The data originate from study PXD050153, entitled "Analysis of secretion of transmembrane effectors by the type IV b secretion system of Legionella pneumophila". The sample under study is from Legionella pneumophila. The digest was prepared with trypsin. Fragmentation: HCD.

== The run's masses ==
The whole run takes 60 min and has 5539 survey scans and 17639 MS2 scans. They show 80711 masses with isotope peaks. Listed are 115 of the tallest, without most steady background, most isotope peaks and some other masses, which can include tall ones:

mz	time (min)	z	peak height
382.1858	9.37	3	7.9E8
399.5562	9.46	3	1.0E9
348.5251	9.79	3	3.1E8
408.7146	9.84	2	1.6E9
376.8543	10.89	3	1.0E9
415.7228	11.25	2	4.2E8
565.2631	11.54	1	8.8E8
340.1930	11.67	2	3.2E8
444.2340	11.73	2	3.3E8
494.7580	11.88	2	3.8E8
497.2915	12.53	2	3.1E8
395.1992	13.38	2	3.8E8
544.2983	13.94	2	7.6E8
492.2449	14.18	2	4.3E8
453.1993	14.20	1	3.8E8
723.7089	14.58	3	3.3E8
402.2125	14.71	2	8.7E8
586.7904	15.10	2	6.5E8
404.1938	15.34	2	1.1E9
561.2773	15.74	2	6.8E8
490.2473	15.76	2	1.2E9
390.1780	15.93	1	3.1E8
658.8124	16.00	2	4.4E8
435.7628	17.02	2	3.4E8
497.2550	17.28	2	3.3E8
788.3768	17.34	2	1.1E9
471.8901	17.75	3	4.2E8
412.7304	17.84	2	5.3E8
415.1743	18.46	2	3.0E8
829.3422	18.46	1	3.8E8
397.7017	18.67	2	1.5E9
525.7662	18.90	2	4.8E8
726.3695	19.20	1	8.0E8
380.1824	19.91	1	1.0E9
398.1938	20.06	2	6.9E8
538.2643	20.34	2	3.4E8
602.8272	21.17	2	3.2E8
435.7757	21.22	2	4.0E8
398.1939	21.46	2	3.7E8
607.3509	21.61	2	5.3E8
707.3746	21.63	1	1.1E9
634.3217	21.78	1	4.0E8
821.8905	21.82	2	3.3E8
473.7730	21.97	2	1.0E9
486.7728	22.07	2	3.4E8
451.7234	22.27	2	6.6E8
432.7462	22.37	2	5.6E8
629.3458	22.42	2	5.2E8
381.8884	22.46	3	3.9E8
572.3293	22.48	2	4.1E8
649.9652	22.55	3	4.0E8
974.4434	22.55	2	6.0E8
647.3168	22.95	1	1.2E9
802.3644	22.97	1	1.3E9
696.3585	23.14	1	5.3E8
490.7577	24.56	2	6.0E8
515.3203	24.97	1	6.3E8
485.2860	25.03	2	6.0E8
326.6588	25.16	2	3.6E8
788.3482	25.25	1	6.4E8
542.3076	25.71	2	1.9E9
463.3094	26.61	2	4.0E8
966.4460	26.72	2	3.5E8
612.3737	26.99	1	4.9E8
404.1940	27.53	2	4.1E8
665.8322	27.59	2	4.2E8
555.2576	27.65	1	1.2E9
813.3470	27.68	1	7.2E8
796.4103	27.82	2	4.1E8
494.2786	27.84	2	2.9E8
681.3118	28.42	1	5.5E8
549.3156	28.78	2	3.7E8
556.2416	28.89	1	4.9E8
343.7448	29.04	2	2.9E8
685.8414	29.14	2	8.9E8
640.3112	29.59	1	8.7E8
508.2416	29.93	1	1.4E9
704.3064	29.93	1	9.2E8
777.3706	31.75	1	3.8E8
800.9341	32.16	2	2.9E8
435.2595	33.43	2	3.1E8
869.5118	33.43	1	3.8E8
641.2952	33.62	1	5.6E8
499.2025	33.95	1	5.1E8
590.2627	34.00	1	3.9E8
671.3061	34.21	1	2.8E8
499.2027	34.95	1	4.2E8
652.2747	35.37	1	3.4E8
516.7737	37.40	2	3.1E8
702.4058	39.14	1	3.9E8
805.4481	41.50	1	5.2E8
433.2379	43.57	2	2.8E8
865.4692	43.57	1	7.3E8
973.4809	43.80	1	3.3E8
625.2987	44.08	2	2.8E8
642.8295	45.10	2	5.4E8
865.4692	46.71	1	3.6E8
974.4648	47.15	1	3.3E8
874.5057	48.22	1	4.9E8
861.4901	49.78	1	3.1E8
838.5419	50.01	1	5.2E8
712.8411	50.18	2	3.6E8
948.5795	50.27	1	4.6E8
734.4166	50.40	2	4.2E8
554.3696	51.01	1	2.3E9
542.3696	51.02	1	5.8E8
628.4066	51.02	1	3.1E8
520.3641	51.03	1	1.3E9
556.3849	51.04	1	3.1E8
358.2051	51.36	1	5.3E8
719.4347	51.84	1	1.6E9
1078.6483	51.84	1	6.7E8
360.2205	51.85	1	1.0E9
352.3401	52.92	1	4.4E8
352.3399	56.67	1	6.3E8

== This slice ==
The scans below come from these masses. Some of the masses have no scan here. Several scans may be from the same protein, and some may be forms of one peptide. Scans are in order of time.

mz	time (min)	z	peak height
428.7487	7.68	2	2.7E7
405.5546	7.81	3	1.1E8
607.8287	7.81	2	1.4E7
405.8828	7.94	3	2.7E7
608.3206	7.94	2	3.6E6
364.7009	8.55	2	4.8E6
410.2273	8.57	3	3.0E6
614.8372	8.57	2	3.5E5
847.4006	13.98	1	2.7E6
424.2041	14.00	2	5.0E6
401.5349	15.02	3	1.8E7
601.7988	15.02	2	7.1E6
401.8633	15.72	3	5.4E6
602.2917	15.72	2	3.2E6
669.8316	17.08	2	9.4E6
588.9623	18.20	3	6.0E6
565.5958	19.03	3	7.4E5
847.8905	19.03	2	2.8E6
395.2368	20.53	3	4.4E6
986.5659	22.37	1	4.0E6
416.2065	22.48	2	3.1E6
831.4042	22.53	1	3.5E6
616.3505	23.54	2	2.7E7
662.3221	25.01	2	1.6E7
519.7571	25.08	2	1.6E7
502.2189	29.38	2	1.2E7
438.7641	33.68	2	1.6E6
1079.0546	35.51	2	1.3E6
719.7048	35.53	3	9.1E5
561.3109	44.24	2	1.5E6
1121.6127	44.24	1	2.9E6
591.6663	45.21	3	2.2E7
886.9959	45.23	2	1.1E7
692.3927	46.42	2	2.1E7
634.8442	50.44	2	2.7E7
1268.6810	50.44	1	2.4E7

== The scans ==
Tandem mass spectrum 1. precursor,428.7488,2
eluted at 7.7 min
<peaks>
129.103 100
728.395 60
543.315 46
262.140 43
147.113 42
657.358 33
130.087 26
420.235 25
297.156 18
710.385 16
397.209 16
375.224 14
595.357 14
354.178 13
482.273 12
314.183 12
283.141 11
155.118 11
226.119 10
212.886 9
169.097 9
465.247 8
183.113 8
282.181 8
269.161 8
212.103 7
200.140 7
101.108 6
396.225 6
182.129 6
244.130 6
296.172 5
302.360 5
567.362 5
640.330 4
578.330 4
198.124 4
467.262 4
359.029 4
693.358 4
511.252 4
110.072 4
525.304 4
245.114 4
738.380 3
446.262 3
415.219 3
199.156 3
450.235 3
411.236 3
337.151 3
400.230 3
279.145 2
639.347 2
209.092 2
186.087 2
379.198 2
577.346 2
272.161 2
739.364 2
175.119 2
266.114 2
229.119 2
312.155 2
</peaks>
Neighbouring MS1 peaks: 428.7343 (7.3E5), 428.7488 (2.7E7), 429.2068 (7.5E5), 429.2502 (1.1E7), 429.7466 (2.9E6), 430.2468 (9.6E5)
Suggested sequence: KANPAIDK
Match confidence: very high, 99%
Close rivals: -
Protein: Uncharacterized protein (JBJ86_15540, A0AAN5T2N2)
Fragment annotation:
y1: 147.113
y2: 262.140
y3: 375.224
y4: 446.262
y5: 543.315
y5(2+): 272.161
y6: 657.358
y7: 728.395
b2: 200.140
b3: 314.183
b4: 411.236
b5: 482.273
b6: 595.357
b7: 710.385
y1-H2O: 129.103
y1-NH3: 130.087
y2-H2O: 244.130
y2-NH3: 245.114
y5-H2O: 525.304
y6-H2O: 639.347
y6-NH3: 640.330
b2-H2O: 182.129
b2-NH3: 183.113
b3-H2O: 296.172
b3-NH3: 297.156
b5-NH3: 465.247
b6-H2O: 577.346
b6-NH3: 578.330
b7-NH3: 693.358
a1: 101.108
a6: 567.362
p-NH3(2+): 420.235
int. PA: 169.097
int. AN: 186.087
int. NP: 212.103
int. ID: 229.119
int. PAI: 282.181
int. ANP: 283.141
int. ANPA: 354.178
int. NPAI: 396.225
int. PAID: 397.209

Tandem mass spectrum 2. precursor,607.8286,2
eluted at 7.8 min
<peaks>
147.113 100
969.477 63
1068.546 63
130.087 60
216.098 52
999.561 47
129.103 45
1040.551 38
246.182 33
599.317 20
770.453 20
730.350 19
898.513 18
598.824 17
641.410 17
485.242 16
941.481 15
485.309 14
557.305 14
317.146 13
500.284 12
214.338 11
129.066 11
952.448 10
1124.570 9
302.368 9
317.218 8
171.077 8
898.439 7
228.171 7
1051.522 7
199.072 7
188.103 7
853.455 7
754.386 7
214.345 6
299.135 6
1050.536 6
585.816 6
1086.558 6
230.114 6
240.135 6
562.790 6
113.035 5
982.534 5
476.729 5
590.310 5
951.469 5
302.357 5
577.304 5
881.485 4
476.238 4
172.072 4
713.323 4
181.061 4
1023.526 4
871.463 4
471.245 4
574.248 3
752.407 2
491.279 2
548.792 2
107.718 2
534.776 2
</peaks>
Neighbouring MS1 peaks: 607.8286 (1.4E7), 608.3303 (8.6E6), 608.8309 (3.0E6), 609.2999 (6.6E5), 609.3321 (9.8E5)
Suggested sequence: TNTQERPAAVK
Match confidence: very high, 99%
Close rivals: -
Protein: Uncharacterized protein (JBJ86_15540, A0AAN5T2N2)
Fragment annotation:
y1: 147.113
y2: 246.182
y3: 317.218
y5: 485.309
y6: 641.410
y7: 770.453
y8: 898.513
y9: 999.561
y9(2+): 500.284
y10(2+): 557.305
b2: 216.098
b3: 317.146
b5: 574.248
b6: 730.350
b8: 898.439
b9: 969.477
b9(2+): 485.242
b10: 1068.546
b10(2+): 534.776
y1-H2O: 129.103
y1-NH3: 130.087
y2-H2O: 228.171
y8-NH3: 881.485
y9-NH3: 982.534
y9-H2O(2+): 491.279
y10-NH3(2+): 548.792
b2-NH3: 199.072
b3-H2O: 299.135
b6-NH3: 713.323
b9-H2O: 951.469
b9-NH3: 952.448
b9-H2O(2+): 476.238
b9-NH3(2+): 476.729
b10-H2O: 1050.536
b10-NH3: 1051.522
a2: 188.103
a9: 941.481
a10: 1040.551
p-H2O(2+): 598.824
p-NH3(2+): 599.317
int. TQ: 230.114
int. PAA: 240.135

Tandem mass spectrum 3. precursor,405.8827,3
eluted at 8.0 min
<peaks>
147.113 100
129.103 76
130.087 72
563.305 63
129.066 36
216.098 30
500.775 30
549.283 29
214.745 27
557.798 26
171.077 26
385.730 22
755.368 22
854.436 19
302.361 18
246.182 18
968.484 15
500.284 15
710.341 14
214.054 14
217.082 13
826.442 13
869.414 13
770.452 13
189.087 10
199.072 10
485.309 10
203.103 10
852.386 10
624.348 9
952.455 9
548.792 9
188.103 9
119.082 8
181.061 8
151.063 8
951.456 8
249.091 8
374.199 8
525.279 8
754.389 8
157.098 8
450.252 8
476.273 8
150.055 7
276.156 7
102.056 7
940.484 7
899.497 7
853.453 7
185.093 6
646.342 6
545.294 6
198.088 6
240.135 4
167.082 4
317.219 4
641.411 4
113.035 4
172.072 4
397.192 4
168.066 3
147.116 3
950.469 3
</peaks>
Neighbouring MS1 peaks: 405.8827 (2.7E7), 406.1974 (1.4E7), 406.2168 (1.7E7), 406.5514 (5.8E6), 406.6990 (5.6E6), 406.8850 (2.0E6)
Relative to scan 2, this peptide measures about 0.98 Da heavier. The peaks in common include scan 2's b2, y1, y2, y3, y5, y6 and y7. Shifted by that mass, divided by the ion's charge: scan 2's y8 to 899.497, y9(2+) to 500.775, y10(2+) to 557.798.
Suggested sequence: TNTQ[+0.9840]ERPAAVK
Match confidence: very high, 99%
Close rivals: -
Protein: Uncharacterized protein (JBJ86_15540, A0AAN5T2N2)
Fragment annotation:
y1: 147.113
y2: 246.182
y3: 317.219
y5: 485.309
y6: 641.411
y7: 770.452
y7(2+): 385.730
y8: 899.497
y8(2+): 450.252
y9(2+): 500.775
y10(2+): 557.798
b2: 216.098
y1-H2O: 129.103
y1-NH3: 130.087
y10-H2O(2+): 548.792
y10-NH3(2+): 549.283
b2-H2O: 198.088
b2-NH3: 199.072
b9-H2O: 952.455
a2: 188.103
int. PAA: 240.135
E immonium: 102.056

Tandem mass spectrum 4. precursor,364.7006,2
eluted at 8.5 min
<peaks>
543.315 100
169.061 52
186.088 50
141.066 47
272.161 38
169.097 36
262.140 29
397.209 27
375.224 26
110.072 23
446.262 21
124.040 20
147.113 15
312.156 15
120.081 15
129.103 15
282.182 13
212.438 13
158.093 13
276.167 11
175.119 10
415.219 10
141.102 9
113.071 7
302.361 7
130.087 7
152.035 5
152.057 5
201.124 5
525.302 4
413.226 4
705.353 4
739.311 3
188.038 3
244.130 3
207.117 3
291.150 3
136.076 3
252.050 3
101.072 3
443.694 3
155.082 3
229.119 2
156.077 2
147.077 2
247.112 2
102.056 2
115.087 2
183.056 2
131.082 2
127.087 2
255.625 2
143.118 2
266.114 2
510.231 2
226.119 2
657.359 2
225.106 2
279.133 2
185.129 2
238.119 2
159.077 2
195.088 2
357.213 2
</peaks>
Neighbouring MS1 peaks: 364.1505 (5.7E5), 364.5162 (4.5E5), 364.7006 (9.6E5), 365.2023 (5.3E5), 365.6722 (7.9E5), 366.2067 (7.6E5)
Relative to scan 1, the neutral mass is about 128.10 Da lighter. Recurring here: scan 1's y1, y2, y3, y4, y5, y5(2+) and y6. Moved by the same mass: that scan's b3 to 186.088 (b2 here).
Suggested sequence: ANPAIDK
Match confidence: very high, 99%
Close rivals: -
Protein: Uncharacterized protein (JBJ86_15540, A0AAN5T2N2)
Fragment annotation:
y1: 147.113
y2: 262.140
y3: 375.224
y4: 446.262
y5: 543.315
y5(2+): 272.161
y6: 657.359
b2: 186.088
y1-H2O: 129.103
y1-NH3: 130.087
y2-H2O: 244.130
y3-H2O: 357.213
y5-H2O: 525.302
b2-NH3: 169.061
b3-NH3: 266.114
a2: 158.093
int. PA-CO: 141.102
int. PA: 169.097
int. AI: 185.129
int. ID-CO: 201.124
int. ID: 229.119
int. PAI: 282.182
int. PAID: 397.209

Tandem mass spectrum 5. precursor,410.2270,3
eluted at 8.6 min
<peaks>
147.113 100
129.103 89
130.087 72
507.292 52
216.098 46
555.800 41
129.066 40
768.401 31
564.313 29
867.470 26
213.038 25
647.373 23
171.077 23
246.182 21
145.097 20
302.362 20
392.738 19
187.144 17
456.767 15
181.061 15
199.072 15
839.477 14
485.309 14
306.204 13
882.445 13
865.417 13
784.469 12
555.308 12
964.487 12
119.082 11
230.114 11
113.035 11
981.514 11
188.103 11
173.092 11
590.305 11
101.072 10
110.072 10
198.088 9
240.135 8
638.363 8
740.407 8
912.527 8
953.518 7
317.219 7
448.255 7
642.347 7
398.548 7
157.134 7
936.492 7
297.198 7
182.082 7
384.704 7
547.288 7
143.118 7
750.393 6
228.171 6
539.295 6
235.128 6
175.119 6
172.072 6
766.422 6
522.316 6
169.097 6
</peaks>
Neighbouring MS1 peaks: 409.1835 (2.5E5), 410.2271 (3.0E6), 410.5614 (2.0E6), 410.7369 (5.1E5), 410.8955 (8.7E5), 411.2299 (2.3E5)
Against scan 2, this peptide measures about 14.02 Da heavier. Recurring here: that scan's b2, y1, y2, y3 and y5. Moved by the same mass, divided by the ion's charge: that scan's y7 to 784.469, y8 to 912.527, y9(2+) to 507.292, y10(2+) to 564.313.
Suggested sequence: TNTQE[+14.0157]RPAAVK
Match confidence: high, 85%
Close rivals: none of these, very low, 15%
Protein: Uncharacterized protein (JBJ86_15540, A0AAN5T2N2)
Fragment annotation:
y1: 147.113
y2: 246.182
y3: 317.219
y5: 485.309
y7: 784.469
y7(2+): 392.738
y8: 912.527
y8(2+): 456.767
y9(2+): 507.292
y10(2+): 564.313
b2: 216.098
y1-H2O: 129.103
y1-NH3: 130.087
y2-H2O: 228.171
y8-NH3(2+): 448.255
y10-H2O(2+): 555.308
y10-NH3(2+): 555.800
b2-H2O: 198.088
b2-NH3: 199.072
a2: 188.103
int. PA: 169.097
int. TQ: 230.114
int. PAA: 240.135
Q immonium: 101.072

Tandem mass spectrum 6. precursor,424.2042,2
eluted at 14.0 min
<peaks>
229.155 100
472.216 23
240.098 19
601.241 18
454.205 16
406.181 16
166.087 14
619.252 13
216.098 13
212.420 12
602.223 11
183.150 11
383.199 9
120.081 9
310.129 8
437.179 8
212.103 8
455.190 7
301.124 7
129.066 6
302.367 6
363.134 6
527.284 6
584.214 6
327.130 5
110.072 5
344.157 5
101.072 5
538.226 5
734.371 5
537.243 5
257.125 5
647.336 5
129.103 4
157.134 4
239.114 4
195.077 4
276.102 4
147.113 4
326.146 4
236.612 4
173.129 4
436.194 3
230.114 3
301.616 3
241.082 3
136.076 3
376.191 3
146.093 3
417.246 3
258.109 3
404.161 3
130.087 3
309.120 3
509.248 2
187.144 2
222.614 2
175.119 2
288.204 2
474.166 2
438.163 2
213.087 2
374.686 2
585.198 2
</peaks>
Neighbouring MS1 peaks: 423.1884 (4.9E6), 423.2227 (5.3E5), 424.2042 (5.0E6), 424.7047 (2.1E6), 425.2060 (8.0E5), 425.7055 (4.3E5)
Suggested sequence: QQSQM[+15.9949]PL
Match confidence: very high, 98%
Close rivals: -
Protein: Uncharacterized protein (JBJ86_15540, A0AAN5T2N2)
Fragment annotation:
y2: 229.155
y3: 376.191
b2: 257.125
b3: 344.157
b4: 472.216
b5: 619.252
y5-CH4SO: 527.284
b2-H2O: 239.114
b2-NH3: 240.098
b3-H2O: 326.146
b3-NH3: 327.130
b4-H2O: 454.205
b4-NH3: 455.190
b5-H2O: 601.241
b5-NH3: 602.223
a1: 101.072
int. QS: 216.098
int. QM[+15.9949]: 276.102
int. SQM[+15.9949]: 363.134

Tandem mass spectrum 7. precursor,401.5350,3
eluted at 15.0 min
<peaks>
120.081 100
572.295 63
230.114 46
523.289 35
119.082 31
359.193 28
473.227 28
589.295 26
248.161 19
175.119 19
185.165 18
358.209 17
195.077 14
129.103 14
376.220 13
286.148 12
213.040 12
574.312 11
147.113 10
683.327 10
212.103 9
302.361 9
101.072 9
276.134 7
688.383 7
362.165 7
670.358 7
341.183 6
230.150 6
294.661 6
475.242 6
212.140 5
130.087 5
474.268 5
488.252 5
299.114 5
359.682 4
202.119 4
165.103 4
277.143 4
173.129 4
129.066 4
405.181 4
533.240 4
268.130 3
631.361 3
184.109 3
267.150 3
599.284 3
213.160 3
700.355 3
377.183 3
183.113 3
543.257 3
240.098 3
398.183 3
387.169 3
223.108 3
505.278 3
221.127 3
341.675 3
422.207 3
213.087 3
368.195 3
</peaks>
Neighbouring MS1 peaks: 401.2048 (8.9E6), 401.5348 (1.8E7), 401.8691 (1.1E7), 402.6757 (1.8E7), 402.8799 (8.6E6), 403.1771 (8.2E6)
Suggested sequence: M[+15.9949]KEQFFQTK
Match confidence: very high, 99%
Close rivals: -
Protein: Uncharacterized protein (JBJ86_15540, A0AAN5T2N2)
Fragment annotation:
y1: 147.113
y2: 248.161
y3: 376.220
y4: 523.289
y5: 670.358
b3: 405.181
b4: 533.240
y1-H2O: 129.103
y1-NH3: 130.087
y2-H2O: 230.150
y3-H2O: 358.209
y3-NH3: 359.193
y4-H2O: 505.278
b2-CH4SO: 212.140
b3-CH4SO: 341.183
b3-H2O: 387.169
a3: 377.183
Q immonium: 101.072
F immonium: 120.081

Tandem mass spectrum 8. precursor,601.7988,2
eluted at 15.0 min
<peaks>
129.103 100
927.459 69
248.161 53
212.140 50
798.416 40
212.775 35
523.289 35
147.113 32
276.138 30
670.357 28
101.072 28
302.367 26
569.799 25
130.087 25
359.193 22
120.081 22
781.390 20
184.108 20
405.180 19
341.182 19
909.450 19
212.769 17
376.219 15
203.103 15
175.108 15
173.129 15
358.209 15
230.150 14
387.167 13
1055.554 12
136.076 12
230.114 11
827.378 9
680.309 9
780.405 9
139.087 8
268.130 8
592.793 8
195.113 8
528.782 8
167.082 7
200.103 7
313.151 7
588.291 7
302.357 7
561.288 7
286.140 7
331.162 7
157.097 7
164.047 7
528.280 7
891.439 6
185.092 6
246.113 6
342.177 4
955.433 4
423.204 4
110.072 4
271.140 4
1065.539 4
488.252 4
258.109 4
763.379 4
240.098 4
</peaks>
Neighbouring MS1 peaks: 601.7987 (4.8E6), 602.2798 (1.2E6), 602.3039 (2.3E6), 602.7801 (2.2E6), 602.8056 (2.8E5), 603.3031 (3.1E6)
The same neutral mass as scan 7, in a different charge state and at about the same time. The peaks in common include that scan's b3, y1, y2, y3, y4 and y5.
Suggested sequence: M[+15.9949]KEQFFQTK
Match confidence: very high, 99%
Close rivals: -
Protein: Uncharacterized protein (JBJ86_15540, A0AAN5T2N2)
Fragment annotation:
y1: 147.113
y2: 248.161
y3: 376.219
y4: 523.289
y5: 670.357
y6: 798.416
y7: 927.459
y8: 1055.554
y8(2+): 528.280
b2: 276.138
b3: 405.180
b5: 680.309
b6: 827.378
b7: 955.433
y1-H2O: 129.103
y1-NH3: 130.087
y2-H2O: 230.150
y3-H2O: 358.209
y3-NH3: 359.193
y6-H2O: 780.405
y6-NH3: 781.390
y7-H2O: 909.450
b2-CH4SO: 212.140
b3-CH4SO: 341.182
b3-H2O: 387.167
b6-CH4SO: 763.379
b7-CH4SO: 891.439
p-CH4SO(2+): 569.799
p-H2O(2+): 592.793
int. QT: 230.114
int. EQ-H2O: 240.098
int. EQ: 258.109
int. QFF: 423.204
Q immonium: 101.072
F immonium: 120.081
y8(2+) 13C: 528.782

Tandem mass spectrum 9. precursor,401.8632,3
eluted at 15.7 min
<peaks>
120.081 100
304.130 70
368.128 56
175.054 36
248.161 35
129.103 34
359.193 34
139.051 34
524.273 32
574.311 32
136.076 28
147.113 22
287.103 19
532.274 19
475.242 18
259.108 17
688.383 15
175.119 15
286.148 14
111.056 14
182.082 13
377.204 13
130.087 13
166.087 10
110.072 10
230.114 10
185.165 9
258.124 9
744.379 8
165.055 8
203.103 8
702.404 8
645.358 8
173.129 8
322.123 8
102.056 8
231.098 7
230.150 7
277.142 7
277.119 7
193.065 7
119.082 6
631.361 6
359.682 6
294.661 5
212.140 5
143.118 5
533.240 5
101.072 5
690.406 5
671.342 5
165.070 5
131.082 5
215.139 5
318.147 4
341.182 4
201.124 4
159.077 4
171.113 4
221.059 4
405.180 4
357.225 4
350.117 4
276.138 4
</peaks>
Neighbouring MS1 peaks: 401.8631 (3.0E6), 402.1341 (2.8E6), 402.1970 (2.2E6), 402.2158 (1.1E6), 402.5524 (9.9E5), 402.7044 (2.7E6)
Against scan 7, this peptide measures about 0.98 Da heavier. The peaks in common include scan 7's b3, b4, y1 and y2. Shifted by that mass: scan 7's y3 to 377.204, y4 to 524.273, y5 to 671.342.
Suggested sequence: M[+15.9949]KEQFFQ[+0.9840]TK
Match confidence: very high, 99%
Close rivals: -
Protein: Uncharacterized protein (JBJ86_15540, A0AAN5T2N2)
Fragment annotation:
y1: 147.113
y2: 248.161
y3: 377.204
y4: 524.273
y5: 671.342
b2: 276.138
b3: 405.180
b4: 533.240
y1-H2O: 129.103
y1-NH3: 130.087
y2-H2O: 230.150
y3-H2O: 359.193
b2-CH4SO: 212.140
b2-H2O: 258.124
b2-NH3: 259.108
b3-CH4SO: 341.182
Q immonium: 101.072
E immonium: 102.056
F immonium: 120.081

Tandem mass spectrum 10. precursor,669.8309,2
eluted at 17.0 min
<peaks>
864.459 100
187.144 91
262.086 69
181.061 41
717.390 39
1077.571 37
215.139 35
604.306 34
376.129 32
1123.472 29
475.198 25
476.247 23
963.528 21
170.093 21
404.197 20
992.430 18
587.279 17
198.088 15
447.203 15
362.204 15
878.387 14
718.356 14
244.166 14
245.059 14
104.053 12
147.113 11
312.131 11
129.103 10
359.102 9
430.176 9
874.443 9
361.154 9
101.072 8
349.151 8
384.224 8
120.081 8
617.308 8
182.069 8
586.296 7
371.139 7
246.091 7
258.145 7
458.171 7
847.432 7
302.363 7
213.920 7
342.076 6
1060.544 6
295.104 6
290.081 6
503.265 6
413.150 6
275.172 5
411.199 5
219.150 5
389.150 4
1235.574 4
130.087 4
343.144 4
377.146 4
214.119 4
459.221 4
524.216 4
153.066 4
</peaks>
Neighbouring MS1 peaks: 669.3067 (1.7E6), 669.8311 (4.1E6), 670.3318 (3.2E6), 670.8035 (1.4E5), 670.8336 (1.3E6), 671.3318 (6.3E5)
Suggested sequence: NM[+15.9949]NVFIQNSQK
Match confidence: very high, 99%
Close rivals: -
Protein: Uncharacterized protein (JBJ86_15540, A0AAN5T2N2)
Fragment annotation:
y1: 147.113
y2: 275.172
y3: 362.204
y4: 476.247
y5: 604.306
y6: 717.390
y7: 864.459
y8: 963.528
y9: 1077.571
b2: 262.086
b3: 376.129
b4: 475.198
y1-H2O: 129.103
y1-NH3: 130.087
y2-NH3: 258.145
y4-NH3: 459.221
y5-H2O: 586.296
y5-NH3: 587.279
y7-NH3: 847.432
y9-NH3: 1060.544
b2-CH4SO: 198.088
b2-NH3: 245.059
b3-CH4SO: 312.131
b3-NH3: 359.102
b4-CH4SO: 411.199
b4-NH3: 458.171
a4: 447.203
int. NV: 214.119
int. M[+15.9949]NV: 361.154
Q immonium: 101.072
M immonium: 104.053
F immonium: 120.081
Probably mixed in: TIMNC[+57.0215]TNVC[+57.0215]PK/2 at m/z 669.31, with b2 215.139, y2 244.166, y3 404.197, y4 503.265, y5 617.308, y6 718.356, y7 878.387, y8 992.430, y9 1123.472

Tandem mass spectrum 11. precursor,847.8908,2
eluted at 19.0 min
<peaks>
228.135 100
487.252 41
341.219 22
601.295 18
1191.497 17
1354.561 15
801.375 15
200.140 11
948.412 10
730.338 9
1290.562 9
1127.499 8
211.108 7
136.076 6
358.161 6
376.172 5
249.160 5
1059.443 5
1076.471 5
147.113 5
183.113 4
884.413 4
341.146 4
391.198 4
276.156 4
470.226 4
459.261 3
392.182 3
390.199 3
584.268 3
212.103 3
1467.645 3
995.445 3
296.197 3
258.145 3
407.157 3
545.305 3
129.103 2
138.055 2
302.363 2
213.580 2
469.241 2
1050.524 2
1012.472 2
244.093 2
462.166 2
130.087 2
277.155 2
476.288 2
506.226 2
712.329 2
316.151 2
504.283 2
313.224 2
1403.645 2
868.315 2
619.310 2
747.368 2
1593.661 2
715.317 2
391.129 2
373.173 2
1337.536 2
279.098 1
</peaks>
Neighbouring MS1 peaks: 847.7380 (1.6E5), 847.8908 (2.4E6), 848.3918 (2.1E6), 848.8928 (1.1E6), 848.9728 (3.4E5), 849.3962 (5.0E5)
Suggested sequence: INIYDQM[+15.9949]AENPNEK
Match confidence: very high, 99%
Close rivals: -
Protein: Uncharacterized protein (JBJ86_15540, A0AAN5T2N2)
Fragment annotation:
y1: 147.113
y2: 276.156
y3: 390.199
y4: 487.252
y5: 601.295
y6: 730.338
y7: 801.375
y8: 948.412
y9: 1076.471
y10: 1191.497
y11: 1354.561
y12: 1467.645
b2: 228.135
b3: 341.219
b4: 504.283
b5: 619.310
b6: 747.368
y1-H2O: 129.103
y1-NH3: 130.087
y2-H2O: 258.145
y3-NH3: 373.173
y4-H2O: 469.241
y4-NH3: 470.226
y5-NH3: 584.268
y6-H2O: 712.329
y7-H2O(2+): 392.182
y8-CH4SO: 884.413
y9-CH4SO: 1012.472
y9-NH3: 1059.443
y10-CH4SO: 1127.499
y11-CH4SO: 1290.562
y11-NH3: 1337.536
y12-CH4SO: 1403.645
b2-NH3: 211.108
a2: 200.140
a3: 313.224
a4: 476.288
int. NP: 212.103
int. DQ: 244.093
int. IY-CO: 249.160
int. IY: 277.155
int. YD: 279.098
int. ENP: 341.146
int. DQM[+15.9949]: 391.129
int. NIY: 391.198
int. YDQ: 407.157
int. DQM[+15.9949]A: 462.166
int. NIYD: 506.226
Y immonium: 136.076

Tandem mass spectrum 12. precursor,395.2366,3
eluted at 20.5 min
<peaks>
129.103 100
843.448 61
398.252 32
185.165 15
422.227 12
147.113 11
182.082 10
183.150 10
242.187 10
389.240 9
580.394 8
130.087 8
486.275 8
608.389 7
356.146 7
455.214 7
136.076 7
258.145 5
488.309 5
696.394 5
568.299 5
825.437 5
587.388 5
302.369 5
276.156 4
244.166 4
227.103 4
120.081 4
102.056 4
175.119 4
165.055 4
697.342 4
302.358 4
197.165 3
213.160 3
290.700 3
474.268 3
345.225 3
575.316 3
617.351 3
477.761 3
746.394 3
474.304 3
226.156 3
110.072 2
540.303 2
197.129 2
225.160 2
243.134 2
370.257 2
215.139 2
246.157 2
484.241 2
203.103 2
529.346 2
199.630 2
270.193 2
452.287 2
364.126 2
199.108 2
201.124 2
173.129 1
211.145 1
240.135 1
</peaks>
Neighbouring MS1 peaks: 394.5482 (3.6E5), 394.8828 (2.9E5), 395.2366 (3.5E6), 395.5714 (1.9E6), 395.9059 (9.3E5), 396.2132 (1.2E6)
Suggested sequence: VLKPEEVLEK
Match confidence: very high, 99%
Close rivals: -
Protein: Uncharacterized protein (JBJ86_15540, A0AAN5T2N2)
Fragment annotation:
y1: 147.113
y2: 276.156
y3: 389.240
y4: 488.309
y5: 617.351
y6: 746.394
y7: 843.448
y7(2+): 422.227
y8(2+): 486.275
b2: 213.160
b6: 696.394
y1-H2O: 129.103
y1-NH3: 130.087
y2-H2O: 258.145
y7-H2O: 825.437
y8-NH3(2+): 477.761
b4-NH3(2+): 211.145
a2: 185.165
int. PEE: 356.146
int. PEEV: 455.214
int. KPEE: 484.241
int. PEEVL: 568.299
int. PEEVLE: 697.342
E immonium: 102.056

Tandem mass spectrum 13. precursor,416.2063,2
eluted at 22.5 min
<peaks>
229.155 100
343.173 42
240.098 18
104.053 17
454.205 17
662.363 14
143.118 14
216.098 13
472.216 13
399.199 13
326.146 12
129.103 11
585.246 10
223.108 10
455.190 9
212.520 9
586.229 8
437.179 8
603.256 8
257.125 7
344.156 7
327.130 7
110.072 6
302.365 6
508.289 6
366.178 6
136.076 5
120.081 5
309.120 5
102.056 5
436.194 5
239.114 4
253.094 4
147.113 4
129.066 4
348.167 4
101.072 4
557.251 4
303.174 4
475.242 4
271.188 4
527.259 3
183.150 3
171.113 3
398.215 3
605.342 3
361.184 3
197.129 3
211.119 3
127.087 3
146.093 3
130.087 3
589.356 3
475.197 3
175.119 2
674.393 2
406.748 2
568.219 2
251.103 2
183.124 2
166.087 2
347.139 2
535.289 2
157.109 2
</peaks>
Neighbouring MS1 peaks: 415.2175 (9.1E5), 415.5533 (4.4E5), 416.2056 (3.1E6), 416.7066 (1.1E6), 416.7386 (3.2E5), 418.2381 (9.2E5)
Relative to scan 6, the neutral mass is about 16.00 Da lighter. Recurring here: that scan's b2, b3, b4 and y2. Moved by the same mass: that scan's b5 to 603.256.
Suggested sequence: QQSQMPL
Match confidence: high, 90%
Close rivals: -
Protein: Uncharacterized protein (JBJ86_15540, A0AAN5T2N2)
Fragment annotation:
y2: 229.155
b2: 257.125
b3: 344.156
b4: 472.216
b5: 603.256
b2-H2O: 239.114
b2-NH3: 240.098
b3-H2O: 326.146
b3-NH3: 327.130
b4-H2O: 454.205
b4-NH3: 455.190
b5-H2O: 585.246
b5-NH3: 586.229
a1: 101.072
int. QS: 216.098
int. SQM: 347.139
int. QSQM: 475.197
M immonium: 104.053

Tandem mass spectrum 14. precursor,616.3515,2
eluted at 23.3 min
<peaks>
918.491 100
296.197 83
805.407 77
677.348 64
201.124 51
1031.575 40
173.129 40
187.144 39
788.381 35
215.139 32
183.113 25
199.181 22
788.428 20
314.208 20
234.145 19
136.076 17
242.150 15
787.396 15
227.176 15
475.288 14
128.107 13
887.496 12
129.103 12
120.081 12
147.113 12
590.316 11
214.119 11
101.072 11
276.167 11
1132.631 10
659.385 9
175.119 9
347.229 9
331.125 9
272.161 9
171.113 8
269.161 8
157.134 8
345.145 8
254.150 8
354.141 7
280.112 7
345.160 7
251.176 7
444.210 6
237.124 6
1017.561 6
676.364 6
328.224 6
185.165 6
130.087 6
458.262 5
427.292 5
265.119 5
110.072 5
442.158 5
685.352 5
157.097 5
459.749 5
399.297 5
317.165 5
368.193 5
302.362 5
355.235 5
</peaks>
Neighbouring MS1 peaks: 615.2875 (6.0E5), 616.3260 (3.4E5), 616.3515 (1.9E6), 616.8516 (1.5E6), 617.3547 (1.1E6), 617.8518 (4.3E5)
Suggested sequence: VTILQSDQLSK
Match confidence: very high, 99%
Close rivals: -
Protein: Putative outer membrane lipoprotein (lpg1026, Q5ZWQ9)
Fragment annotation:
y1: 147.113
y2: 234.145
y3: 347.229
y4: 475.288
y5: 590.316
y6: 677.348
y7: 805.407
y8: 918.491
y8(2+): 459.749
y9: 1031.575
y10: 1132.631
b2: 201.124
b3: 314.208
b4: 427.292
y1-H2O: 129.103
y1-NH3: 130.087
y4-NH3: 458.262
y7-H2O: 787.396
y7-NH3: 788.381
b2-H2O: 183.113
b3-H2O: 296.197
a2: 173.129
a4: 399.297
int. TI-CO: 187.144
int. IL-CO: 199.181
int. TI: 215.139
int. IL: 227.176
int. LQ: 242.150
int. TIL: 328.224
int. QSD: 331.125
int. ILQ: 355.235
int. LQSD: 444.210
Q immonium: 101.072

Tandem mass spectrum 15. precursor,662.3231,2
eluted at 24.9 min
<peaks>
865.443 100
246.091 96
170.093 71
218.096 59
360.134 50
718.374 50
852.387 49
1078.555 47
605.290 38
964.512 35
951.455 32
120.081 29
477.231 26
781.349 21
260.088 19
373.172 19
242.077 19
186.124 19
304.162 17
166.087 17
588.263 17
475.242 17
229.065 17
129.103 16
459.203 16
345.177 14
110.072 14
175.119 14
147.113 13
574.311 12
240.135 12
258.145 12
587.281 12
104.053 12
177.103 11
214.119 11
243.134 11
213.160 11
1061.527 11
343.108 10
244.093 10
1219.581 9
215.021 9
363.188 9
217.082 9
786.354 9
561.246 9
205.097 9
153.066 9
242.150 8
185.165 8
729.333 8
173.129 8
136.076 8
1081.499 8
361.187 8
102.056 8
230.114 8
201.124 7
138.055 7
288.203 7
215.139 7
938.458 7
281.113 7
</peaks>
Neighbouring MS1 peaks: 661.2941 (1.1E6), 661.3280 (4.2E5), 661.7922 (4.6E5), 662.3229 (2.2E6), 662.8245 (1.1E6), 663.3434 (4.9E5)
Suggested sequence: NMNVFIQNSQ[+0.9840]K
Match confidence: high, 95%
Close rivals: -
Protein: Uncharacterized protein (JBJ86_15540, A0AAN5T2N2)
Fragment annotation:
y1: 147.113
y3: 363.188
y4: 477.231
y5: 605.290
y6: 718.374
y7: 865.443
y8: 964.512
y9: 1078.555
b2: 246.091
b3: 360.134
b4: 459.203
y1-H2O: 129.103
y2-H2O: 258.145
y3-H2O: 345.177
y5-H2O: 587.281
y9-NH3: 1061.527
b2-NH3: 229.065
b3-NH3: 343.108
b5-H2O: 588.263
a2: 218.096
int. NV-CO: 186.124
int. NV: 214.119
int. SQ[+0.9840]: 217.082
int. IQ: 242.150
int. NVF: 361.187
M immonium: 104.053
F immonium: 120.081

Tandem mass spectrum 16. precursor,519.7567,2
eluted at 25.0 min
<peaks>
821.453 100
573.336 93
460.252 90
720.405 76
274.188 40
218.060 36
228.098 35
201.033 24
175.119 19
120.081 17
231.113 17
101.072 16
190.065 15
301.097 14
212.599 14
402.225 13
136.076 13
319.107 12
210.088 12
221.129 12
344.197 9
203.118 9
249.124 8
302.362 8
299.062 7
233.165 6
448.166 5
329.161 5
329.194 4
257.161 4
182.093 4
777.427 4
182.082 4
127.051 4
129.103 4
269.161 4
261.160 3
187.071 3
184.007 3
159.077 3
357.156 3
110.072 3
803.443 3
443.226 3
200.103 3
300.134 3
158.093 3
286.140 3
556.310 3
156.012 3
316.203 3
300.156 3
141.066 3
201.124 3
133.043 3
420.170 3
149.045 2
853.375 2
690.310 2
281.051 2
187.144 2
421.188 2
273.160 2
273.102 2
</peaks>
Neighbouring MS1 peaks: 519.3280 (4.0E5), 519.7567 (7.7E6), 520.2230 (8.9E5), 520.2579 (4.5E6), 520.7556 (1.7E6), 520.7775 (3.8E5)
Suggested sequence: GC[+57.0215]TFLGEVR
Match confidence: very high, 99%
Close rivals: -
Protein: Putative outer membrane lipoprotein (lpg1026, Q5ZWQ9)
Fragment annotation:
y1: 175.119
y2: 274.188
y4: 460.252
y5: 573.336
y6: 720.405
y7: 821.453
b2: 218.060
b3: 319.107
y1-NH3: 158.093
y2-NH3: 257.161
y4-NH3: 443.226
y5-NH3: 556.310
y7-H2O: 803.443
y7-H2O(2+): 402.225
b3-H2O: 301.097
b4-H2O: 448.166
a2: 190.065
int. GE-CO: 159.077
int. GE: 187.071
int. TF-CO: 221.129
int. TF-H2O: 231.113
int. FL-CO: 233.165
int. TF: 249.124
int. FL: 261.160
int. GEV: 286.140
int. LGE: 300.156
F immonium: 120.081
C(cam) immonium: 133.043

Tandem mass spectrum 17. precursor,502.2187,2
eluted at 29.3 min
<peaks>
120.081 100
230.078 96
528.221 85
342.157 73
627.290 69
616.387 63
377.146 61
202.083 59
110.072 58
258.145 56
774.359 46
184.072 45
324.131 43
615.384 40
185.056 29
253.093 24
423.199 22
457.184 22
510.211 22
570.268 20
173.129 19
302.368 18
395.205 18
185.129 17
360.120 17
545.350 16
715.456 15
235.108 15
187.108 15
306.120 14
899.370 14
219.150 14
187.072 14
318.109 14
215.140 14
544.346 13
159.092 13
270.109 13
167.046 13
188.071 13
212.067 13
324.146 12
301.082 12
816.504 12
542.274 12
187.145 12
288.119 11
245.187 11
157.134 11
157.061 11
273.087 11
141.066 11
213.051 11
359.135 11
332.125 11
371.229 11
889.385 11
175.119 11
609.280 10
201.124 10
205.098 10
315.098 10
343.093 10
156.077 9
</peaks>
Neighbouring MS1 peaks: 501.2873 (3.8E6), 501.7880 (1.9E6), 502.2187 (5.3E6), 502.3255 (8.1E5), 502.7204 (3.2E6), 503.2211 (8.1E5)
Suggested sequence: NDFVADHW
Match confidence: very high, 99%
Close rivals: -
Protein: Putative outer membrane lipoprotein (lpg1026, Q5ZWQ9)
Fragment annotation:
y1: 205.098
y2: 342.157
y3: 457.184
y4: 528.221
y5: 627.290
y6: 774.359
y7: 889.385
b2: 230.078
b3: 377.146
y2-H2O: 324.146
y4-H2O: 510.211
y5-H2O: 609.280
b2-H2O: 212.067
b2-NH3: 213.051
b3-H2O: 359.135
b3-NH3: 360.120
a2: 202.083
int. AD: 187.072
int. DH: 253.093
int. ADH: 324.131
int. VADH: 423.199
H immonium: 110.072
F immonium: 120.081
W immonium: 159.092

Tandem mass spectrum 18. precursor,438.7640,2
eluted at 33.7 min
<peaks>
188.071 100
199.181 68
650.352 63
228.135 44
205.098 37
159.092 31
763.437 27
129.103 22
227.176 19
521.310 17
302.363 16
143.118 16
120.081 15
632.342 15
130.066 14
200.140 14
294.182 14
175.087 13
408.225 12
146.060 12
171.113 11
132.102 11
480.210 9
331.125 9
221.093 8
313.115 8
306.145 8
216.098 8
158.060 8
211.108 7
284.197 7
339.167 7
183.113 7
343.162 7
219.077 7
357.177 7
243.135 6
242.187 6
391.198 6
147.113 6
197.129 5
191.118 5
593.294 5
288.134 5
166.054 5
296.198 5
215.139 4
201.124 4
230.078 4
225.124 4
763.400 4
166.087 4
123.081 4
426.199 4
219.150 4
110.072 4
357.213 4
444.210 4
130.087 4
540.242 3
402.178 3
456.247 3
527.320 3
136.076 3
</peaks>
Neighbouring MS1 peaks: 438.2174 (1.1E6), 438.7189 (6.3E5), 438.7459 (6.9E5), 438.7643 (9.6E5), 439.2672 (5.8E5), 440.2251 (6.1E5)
Suggested sequence: LLELNFK
Match confidence: very high, 99%
Close rivals: -
Protein: Uncharacterized protein (JBJ86_15540, A0AAN5T2N2)
Fragment annotation:
y1: 147.113
y2: 294.182
y3: 408.225
y4: 521.310
y5: 650.352
y6: 763.437
b2: 227.176
y1-H2O: 129.103
y1-NH3: 130.087
y3-NH3: 391.198
y5-H2O: 632.342
a2: 199.181
int. ELN-H2O: 339.167
int. ELN: 357.177
F immonium: 120.081

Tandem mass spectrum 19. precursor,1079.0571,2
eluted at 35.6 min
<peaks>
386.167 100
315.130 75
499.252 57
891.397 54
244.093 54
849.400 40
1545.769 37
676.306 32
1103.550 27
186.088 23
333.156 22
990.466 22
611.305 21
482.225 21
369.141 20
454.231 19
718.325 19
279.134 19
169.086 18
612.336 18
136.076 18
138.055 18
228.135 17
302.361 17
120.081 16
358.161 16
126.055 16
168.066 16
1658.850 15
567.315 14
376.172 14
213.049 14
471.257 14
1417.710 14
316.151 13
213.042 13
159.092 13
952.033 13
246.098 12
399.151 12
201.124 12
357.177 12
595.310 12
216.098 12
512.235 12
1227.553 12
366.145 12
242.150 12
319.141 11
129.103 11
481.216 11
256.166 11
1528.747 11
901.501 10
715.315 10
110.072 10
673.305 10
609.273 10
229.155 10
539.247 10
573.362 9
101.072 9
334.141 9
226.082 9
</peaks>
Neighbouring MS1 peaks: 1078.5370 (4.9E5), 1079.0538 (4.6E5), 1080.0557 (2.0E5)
Suggested sequence: NEAALLGANTVLVSQHQQTY
Match confidence: very high, 99%
Close rivals: -
Protein: Putative outer membrane lipoprotein (lpg1026, Q5ZWQ9)
Fragment annotation:
y4: 539.247
y5: 676.306
y7: 891.397
y8: 990.466
y9: 1103.550
y12: 1417.710
y14: 1545.769
y15: 1658.850
b2: 244.093
b3: 315.130
b4: 386.167
b5: 499.252
b6: 612.336
y14-NH3: 1528.747
b2-H2O: 226.082
b4-NH3: 369.141
b5-NH3: 482.225
b6-NH3: 595.310
a2: 216.098
a5: 471.257
int. AN: 186.088
int. TV: 201.124
int. LGA: 242.150
int. AAL: 256.166
int. SQHQ: 481.216
Q immonium: 101.072
H immonium: 110.072
Y immonium: 136.076

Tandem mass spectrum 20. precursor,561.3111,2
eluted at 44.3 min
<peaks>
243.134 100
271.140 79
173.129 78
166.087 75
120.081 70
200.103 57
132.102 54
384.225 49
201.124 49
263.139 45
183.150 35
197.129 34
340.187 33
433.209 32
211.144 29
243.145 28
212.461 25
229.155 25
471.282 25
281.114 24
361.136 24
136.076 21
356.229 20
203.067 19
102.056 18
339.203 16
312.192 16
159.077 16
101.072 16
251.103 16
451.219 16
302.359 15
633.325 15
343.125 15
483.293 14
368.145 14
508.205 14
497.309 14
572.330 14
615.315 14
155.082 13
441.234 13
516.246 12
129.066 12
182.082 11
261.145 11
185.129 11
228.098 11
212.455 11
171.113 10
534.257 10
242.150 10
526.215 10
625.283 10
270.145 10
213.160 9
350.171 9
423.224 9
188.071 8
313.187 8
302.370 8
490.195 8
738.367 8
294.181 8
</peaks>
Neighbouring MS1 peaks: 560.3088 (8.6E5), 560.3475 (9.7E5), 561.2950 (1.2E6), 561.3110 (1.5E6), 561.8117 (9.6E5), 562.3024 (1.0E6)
Suggested sequence: TVSYVTPIEL
Match confidence: very high, 99%
Close rivals: -
Protein: Uncharacterized protein (JBJ86_15540, A0AAN5T2N2)
Fragment annotation:
y1: 132.102
y2: 261.145
y4: 471.282
y5: 572.330
b2: 201.124
b4: 451.219
y2-H2O: 243.134
b3-H2O: 270.145
b4-H2O: 433.209
b6-H2O: 633.325
a2: 173.129
a4: 423.224
int. TPI-H2O: 294.181
int. TPI: 312.192
int. PIE: 340.187
int. VSY: 350.171
int. TPIE: 441.234
E immonium: 102.056
Y immonium: 136.076

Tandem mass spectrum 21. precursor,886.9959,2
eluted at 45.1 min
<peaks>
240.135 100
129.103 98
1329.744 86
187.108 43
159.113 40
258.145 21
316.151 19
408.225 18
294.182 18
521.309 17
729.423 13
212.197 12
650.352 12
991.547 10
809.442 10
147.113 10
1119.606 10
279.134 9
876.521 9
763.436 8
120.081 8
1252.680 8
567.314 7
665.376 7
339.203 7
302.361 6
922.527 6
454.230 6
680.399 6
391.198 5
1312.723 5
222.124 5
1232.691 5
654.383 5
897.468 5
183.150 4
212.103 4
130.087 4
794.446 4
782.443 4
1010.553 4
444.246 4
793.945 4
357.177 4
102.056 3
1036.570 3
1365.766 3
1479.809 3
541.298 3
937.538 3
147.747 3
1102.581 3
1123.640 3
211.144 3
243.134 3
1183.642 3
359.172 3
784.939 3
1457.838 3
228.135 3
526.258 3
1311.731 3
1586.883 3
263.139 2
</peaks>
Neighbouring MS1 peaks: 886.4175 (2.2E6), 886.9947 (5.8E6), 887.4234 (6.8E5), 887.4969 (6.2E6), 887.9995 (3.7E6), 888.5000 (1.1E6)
Relative to scan 18, the neutral mass is about 896.46 Da heavier. The peaks in common include that scan's y1, y2, y3, y4, y5 and y6. Shifted by that mass: that scan's b2 to 1123.640 (b10 here).
Suggested sequence: SVEKPIQDLLELNFK
Match confidence: very high, 99%
Close rivals: -
Protein: Uncharacterized protein (JBJ86_15540, A0AAN5T2N2)
Fragment annotation:
y1: 147.113
y2: 294.182
y3: 408.225
y4: 521.309
y5: 650.352
y6: 763.436
y7: 876.521
y8: 991.547
y9: 1119.606
y10: 1232.691
y11: 1329.744
y11(2+): 665.376
y12: 1457.838
y12(2+): 729.423
y13: 1586.883
y13(2+): 793.945
b2: 187.108
b3: 316.151
b4: 444.246
b5: 541.298
b6: 654.383
b7: 782.443
b8: 897.468
b9: 1010.553
b10: 1123.640
b11: 1252.680
b12: 1365.766
b13: 1479.809
y1-H2O: 129.103
y1-NH3: 130.087
y3-NH3: 391.198
y9-NH3: 1102.581
y11-H2O: 1311.731
y11-NH3: 1312.723
y13-H2O(2+): 784.939
a2: 159.113
int. PI-CO: 183.150
int. PI: 211.144
int. LN: 228.135
int. EK-H2O: 240.135
int. LE: 243.134
int. EK: 258.145
int. PIQ: 339.203
int. IQD: 357.177
int. PIQD: 454.230
int. PIQDL: 567.314
int. PIQDLL: 680.399
E immonium: 102.056
F immonium: 120.081
y13(2+) 13C: 794.446

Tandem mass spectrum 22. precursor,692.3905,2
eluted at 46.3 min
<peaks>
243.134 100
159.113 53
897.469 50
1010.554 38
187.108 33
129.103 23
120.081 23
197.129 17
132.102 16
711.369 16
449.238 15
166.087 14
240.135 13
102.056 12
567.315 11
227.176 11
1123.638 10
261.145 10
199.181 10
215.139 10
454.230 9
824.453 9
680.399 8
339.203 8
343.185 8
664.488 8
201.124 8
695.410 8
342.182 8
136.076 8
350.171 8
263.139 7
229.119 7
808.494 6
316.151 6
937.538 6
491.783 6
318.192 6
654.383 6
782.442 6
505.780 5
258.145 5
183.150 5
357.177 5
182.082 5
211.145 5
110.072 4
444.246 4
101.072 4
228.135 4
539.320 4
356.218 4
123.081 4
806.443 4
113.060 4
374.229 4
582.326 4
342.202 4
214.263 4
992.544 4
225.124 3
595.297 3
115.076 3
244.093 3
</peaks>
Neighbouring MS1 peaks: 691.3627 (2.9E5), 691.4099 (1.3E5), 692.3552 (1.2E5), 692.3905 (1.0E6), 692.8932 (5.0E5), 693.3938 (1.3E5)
Relative to scan 21, this peptide measures about 389.21 Da lighter. Shared peaks include that scan's b2, b3, b4, b6, b7, b8, b9 and b10. Moved by the same mass: scan 21's y4 to 132.102 (y1 here), y5 to 261.145 (y2 here), y6 to 374.229 (y3 here).
Suggested sequence: SVEKPIQDLLEL
Match confidence: very high, 99%
Close rivals: -
Protein: Uncharacterized protein (JBJ86_15540, A0AAN5T2N2)
Fragment annotation:
y1: 132.102
y2: 261.145
y3: 374.229
b2: 187.108
b3: 316.151
b4: 444.246
b6: 654.383
b7: 782.442
b8: 897.469
b8(2+): 449.238
b9: 1010.554
b9(2+): 505.780
b10: 1123.638
y2-H2O: 243.134
y3-H2O: 356.218
b9-H2O: 992.544
a2: 159.113
int. PI-CO: 183.150
int. LL-CO: 199.181
int. VE-CO: 201.124
int. PI: 211.145
int. LL: 227.176
int. VE: 229.119
int. EK-H2O: 240.135
int. QD: 244.093
int. EK: 258.145
int. PIQ: 339.203
int. DLL: 342.202
int. IQD: 357.177
int. PIQD: 454.230
int. PIQDL: 567.315
int. PIQDLL: 680.399
Q immonium: 101.072
E immonium: 102.056

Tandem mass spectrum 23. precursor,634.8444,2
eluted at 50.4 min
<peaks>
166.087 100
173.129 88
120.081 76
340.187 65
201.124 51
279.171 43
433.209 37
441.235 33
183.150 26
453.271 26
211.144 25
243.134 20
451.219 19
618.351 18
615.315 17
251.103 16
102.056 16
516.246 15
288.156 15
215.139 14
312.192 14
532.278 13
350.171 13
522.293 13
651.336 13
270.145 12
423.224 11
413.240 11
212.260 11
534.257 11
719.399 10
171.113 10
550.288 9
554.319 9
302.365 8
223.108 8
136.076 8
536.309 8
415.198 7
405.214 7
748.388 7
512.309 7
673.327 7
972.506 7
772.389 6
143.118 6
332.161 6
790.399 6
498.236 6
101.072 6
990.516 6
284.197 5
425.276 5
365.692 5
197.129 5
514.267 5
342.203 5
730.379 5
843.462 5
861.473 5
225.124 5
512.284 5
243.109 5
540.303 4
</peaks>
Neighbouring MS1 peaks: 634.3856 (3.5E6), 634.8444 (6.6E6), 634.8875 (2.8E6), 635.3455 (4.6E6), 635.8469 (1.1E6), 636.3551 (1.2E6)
Relative to scan 20, this peptide measures about 147.07 Da heavier. Recurring here: scan 20's b2 and b4. Moved by the same mass: scan 20's y1 to 279.171 (y2 here), y4 to 618.351 (y5 here), y5 to 719.399 (y6 here).
Suggested sequence: TVSYVTPIELF
Match confidence: very high, 99%
Close rivals: -
Protein: Uncharacterized protein (JBJ86_15540, A0AAN5T2N2)
Fragment annotation:
y1: 166.087
y2: 279.171
y5: 618.351
y6: 719.399
b2: 201.124
b3: 288.156
b4: 451.219
b5: 550.288
b6: 651.336
b7: 748.388
b8: 861.473
b9: 990.516
b3-H2O: 270.145
b4-H2O: 433.209
b5-H2O: 532.278
b7-H2O: 730.379
b8-H2O: 843.462
b9-H2O: 972.506
a2: 173.129
a4: 423.224
a5: 522.293
int. PI-CO: 183.150
int. PI: 211.144
int. IE-CO: 215.139
int. SY-CO: 223.108
int. IE-H2O: 225.124
int. IE: 243.134
int. SY: 251.103
int. TPI: 312.192
int. VSY-H2O: 332.161
int. PIE: 340.187
int. VSY: 350.171
int. TPIE: 441.235
int. PIEL: 453.271
E immonium: 102.056
F immonium: 120.081
Y immonium: 136.076

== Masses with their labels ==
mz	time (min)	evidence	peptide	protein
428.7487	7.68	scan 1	KANPAIDK	Uncharacterized protein (A0AAN5T2N2)
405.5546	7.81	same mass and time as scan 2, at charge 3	TNTQERPAAVK	Uncharacterized protein (A0AAN5T2N2)
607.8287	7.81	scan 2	TNTQERPAAVK	Uncharacterized protein (A0AAN5T2N2)
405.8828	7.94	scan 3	TNTQ[+0.9840]ERPAAVK	Uncharacterized protein (A0AAN5T2N2)
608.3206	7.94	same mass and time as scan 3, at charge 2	TNTQ[+0.9840]ERPAAVK	Uncharacterized protein (A0AAN5T2N2)
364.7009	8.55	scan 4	ANPAIDK	Uncharacterized protein (A0AAN5T2N2)
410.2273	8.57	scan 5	TNTQE[+14.0157]RPAAVK	Uncharacterized protein (A0AAN5T2N2)
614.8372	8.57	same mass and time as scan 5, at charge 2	TNTQE[+14.0157]RPAAVK	Uncharacterized protein (A0AAN5T2N2)
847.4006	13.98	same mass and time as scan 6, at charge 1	QQSQM[+15.9949]PL	Uncharacterized protein (A0AAN5T2N2)
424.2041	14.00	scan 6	QQSQM[+15.9949]PL	Uncharacterized protein (A0AAN5T2N2)
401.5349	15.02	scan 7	M[+15.9949]KEQFFQTK	Uncharacterized protein (A0AAN5T2N2)
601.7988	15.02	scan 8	M[+15.9949]KEQFFQTK	Uncharacterized protein (A0AAN5T2N2)
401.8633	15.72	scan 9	M[+15.9949]KEQFFQ[+0.9840]TK	Uncharacterized protein (A0AAN5T2N2)
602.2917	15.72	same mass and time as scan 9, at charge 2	M[+15.9949]KEQFFQ[+0.9840]TK	Uncharacterized protein (A0AAN5T2N2)
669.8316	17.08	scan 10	NM[+15.9949]NVFIQNSQK	Uncharacterized protein (A0AAN5T2N2)
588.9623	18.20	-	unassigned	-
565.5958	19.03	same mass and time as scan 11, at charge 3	INIYDQM[+15.9949]AENPNEK	Uncharacterized protein (A0AAN5T2N2)
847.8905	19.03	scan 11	INIYDQM[+15.9949]AENPNEK	Uncharacterized protein (A0AAN5T2N2)
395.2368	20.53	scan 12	VLKPEEVLEK	Uncharacterized protein (A0AAN5T2N2)
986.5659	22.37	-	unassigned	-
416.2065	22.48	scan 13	QQSQMPL	Uncharacterized protein (A0AAN5T2N2)
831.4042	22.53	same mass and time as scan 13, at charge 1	QQSQMPL	Uncharacterized protein (A0AAN5T2N2)
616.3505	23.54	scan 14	VTILQSDQLSK	Putative outer membrane lipoprotein (Q5ZWQ9)
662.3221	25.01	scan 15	NMNVFIQNSQ[+0.9840]K	Uncharacterized protein (A0AAN5T2N2)
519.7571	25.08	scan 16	GC[+57.0215]TFLGEVR	Putative outer membrane lipoprotein (Q5ZWQ9)
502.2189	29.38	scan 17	NDFVADHW	Putative outer membrane lipoprotein (Q5ZWQ9)
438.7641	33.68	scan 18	LLELNFK	Uncharacterized protein (A0AAN5T2N2)
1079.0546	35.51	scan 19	NEAALLGANTVLVSQHQQTY	Putative outer membrane lipoprotein (Q5ZWQ9)
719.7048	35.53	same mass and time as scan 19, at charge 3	NEAALLGANTVLVSQHQQTY	Putative outer membrane lipoprotein (Q5ZWQ9)
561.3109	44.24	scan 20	TVSYVTPIEL	Uncharacterized protein (A0AAN5T2N2)
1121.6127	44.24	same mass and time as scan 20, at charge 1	TVSYVTPIEL	Uncharacterized protein (A0AAN5T2N2)
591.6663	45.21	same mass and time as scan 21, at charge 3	SVEKPIQDLLELNFK	Uncharacterized protein (A0AAN5T2N2)
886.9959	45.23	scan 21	SVEKPIQDLLELNFK	Uncharacterized protein (A0AAN5T2N2)
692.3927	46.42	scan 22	SVEKPIQDLLEL	Uncharacterized protein (A0AAN5T2N2)
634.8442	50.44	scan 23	TVSYVTPIELF	Uncharacterized protein (A0AAN5T2N2)
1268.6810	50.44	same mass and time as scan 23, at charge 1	TVSYVTPIELF	Uncharacterized protein (A0AAN5T2N2)

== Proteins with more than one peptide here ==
- Scans 1, 2, 3, 4, 5, 6, 7, 8, 9, 10, 11, 12, 13, 15, 18, 20, 21, 22 and 23: 13 peptides of Uncharacterized protein (JBJ86_15540, A0AAN5T2N2). These scans cover residues 8-16, 24-38, 42-52, 54-74, 91-112 and 163-180 of its 220 residues.
- Scans 14, 16, 17 and 19: 4 peptides of Putative outer membrane lipoprotein (lpg1026, Q5ZWQ9). These scans cover residues 34-53, 80-99 and 105-112 of its 124 residues.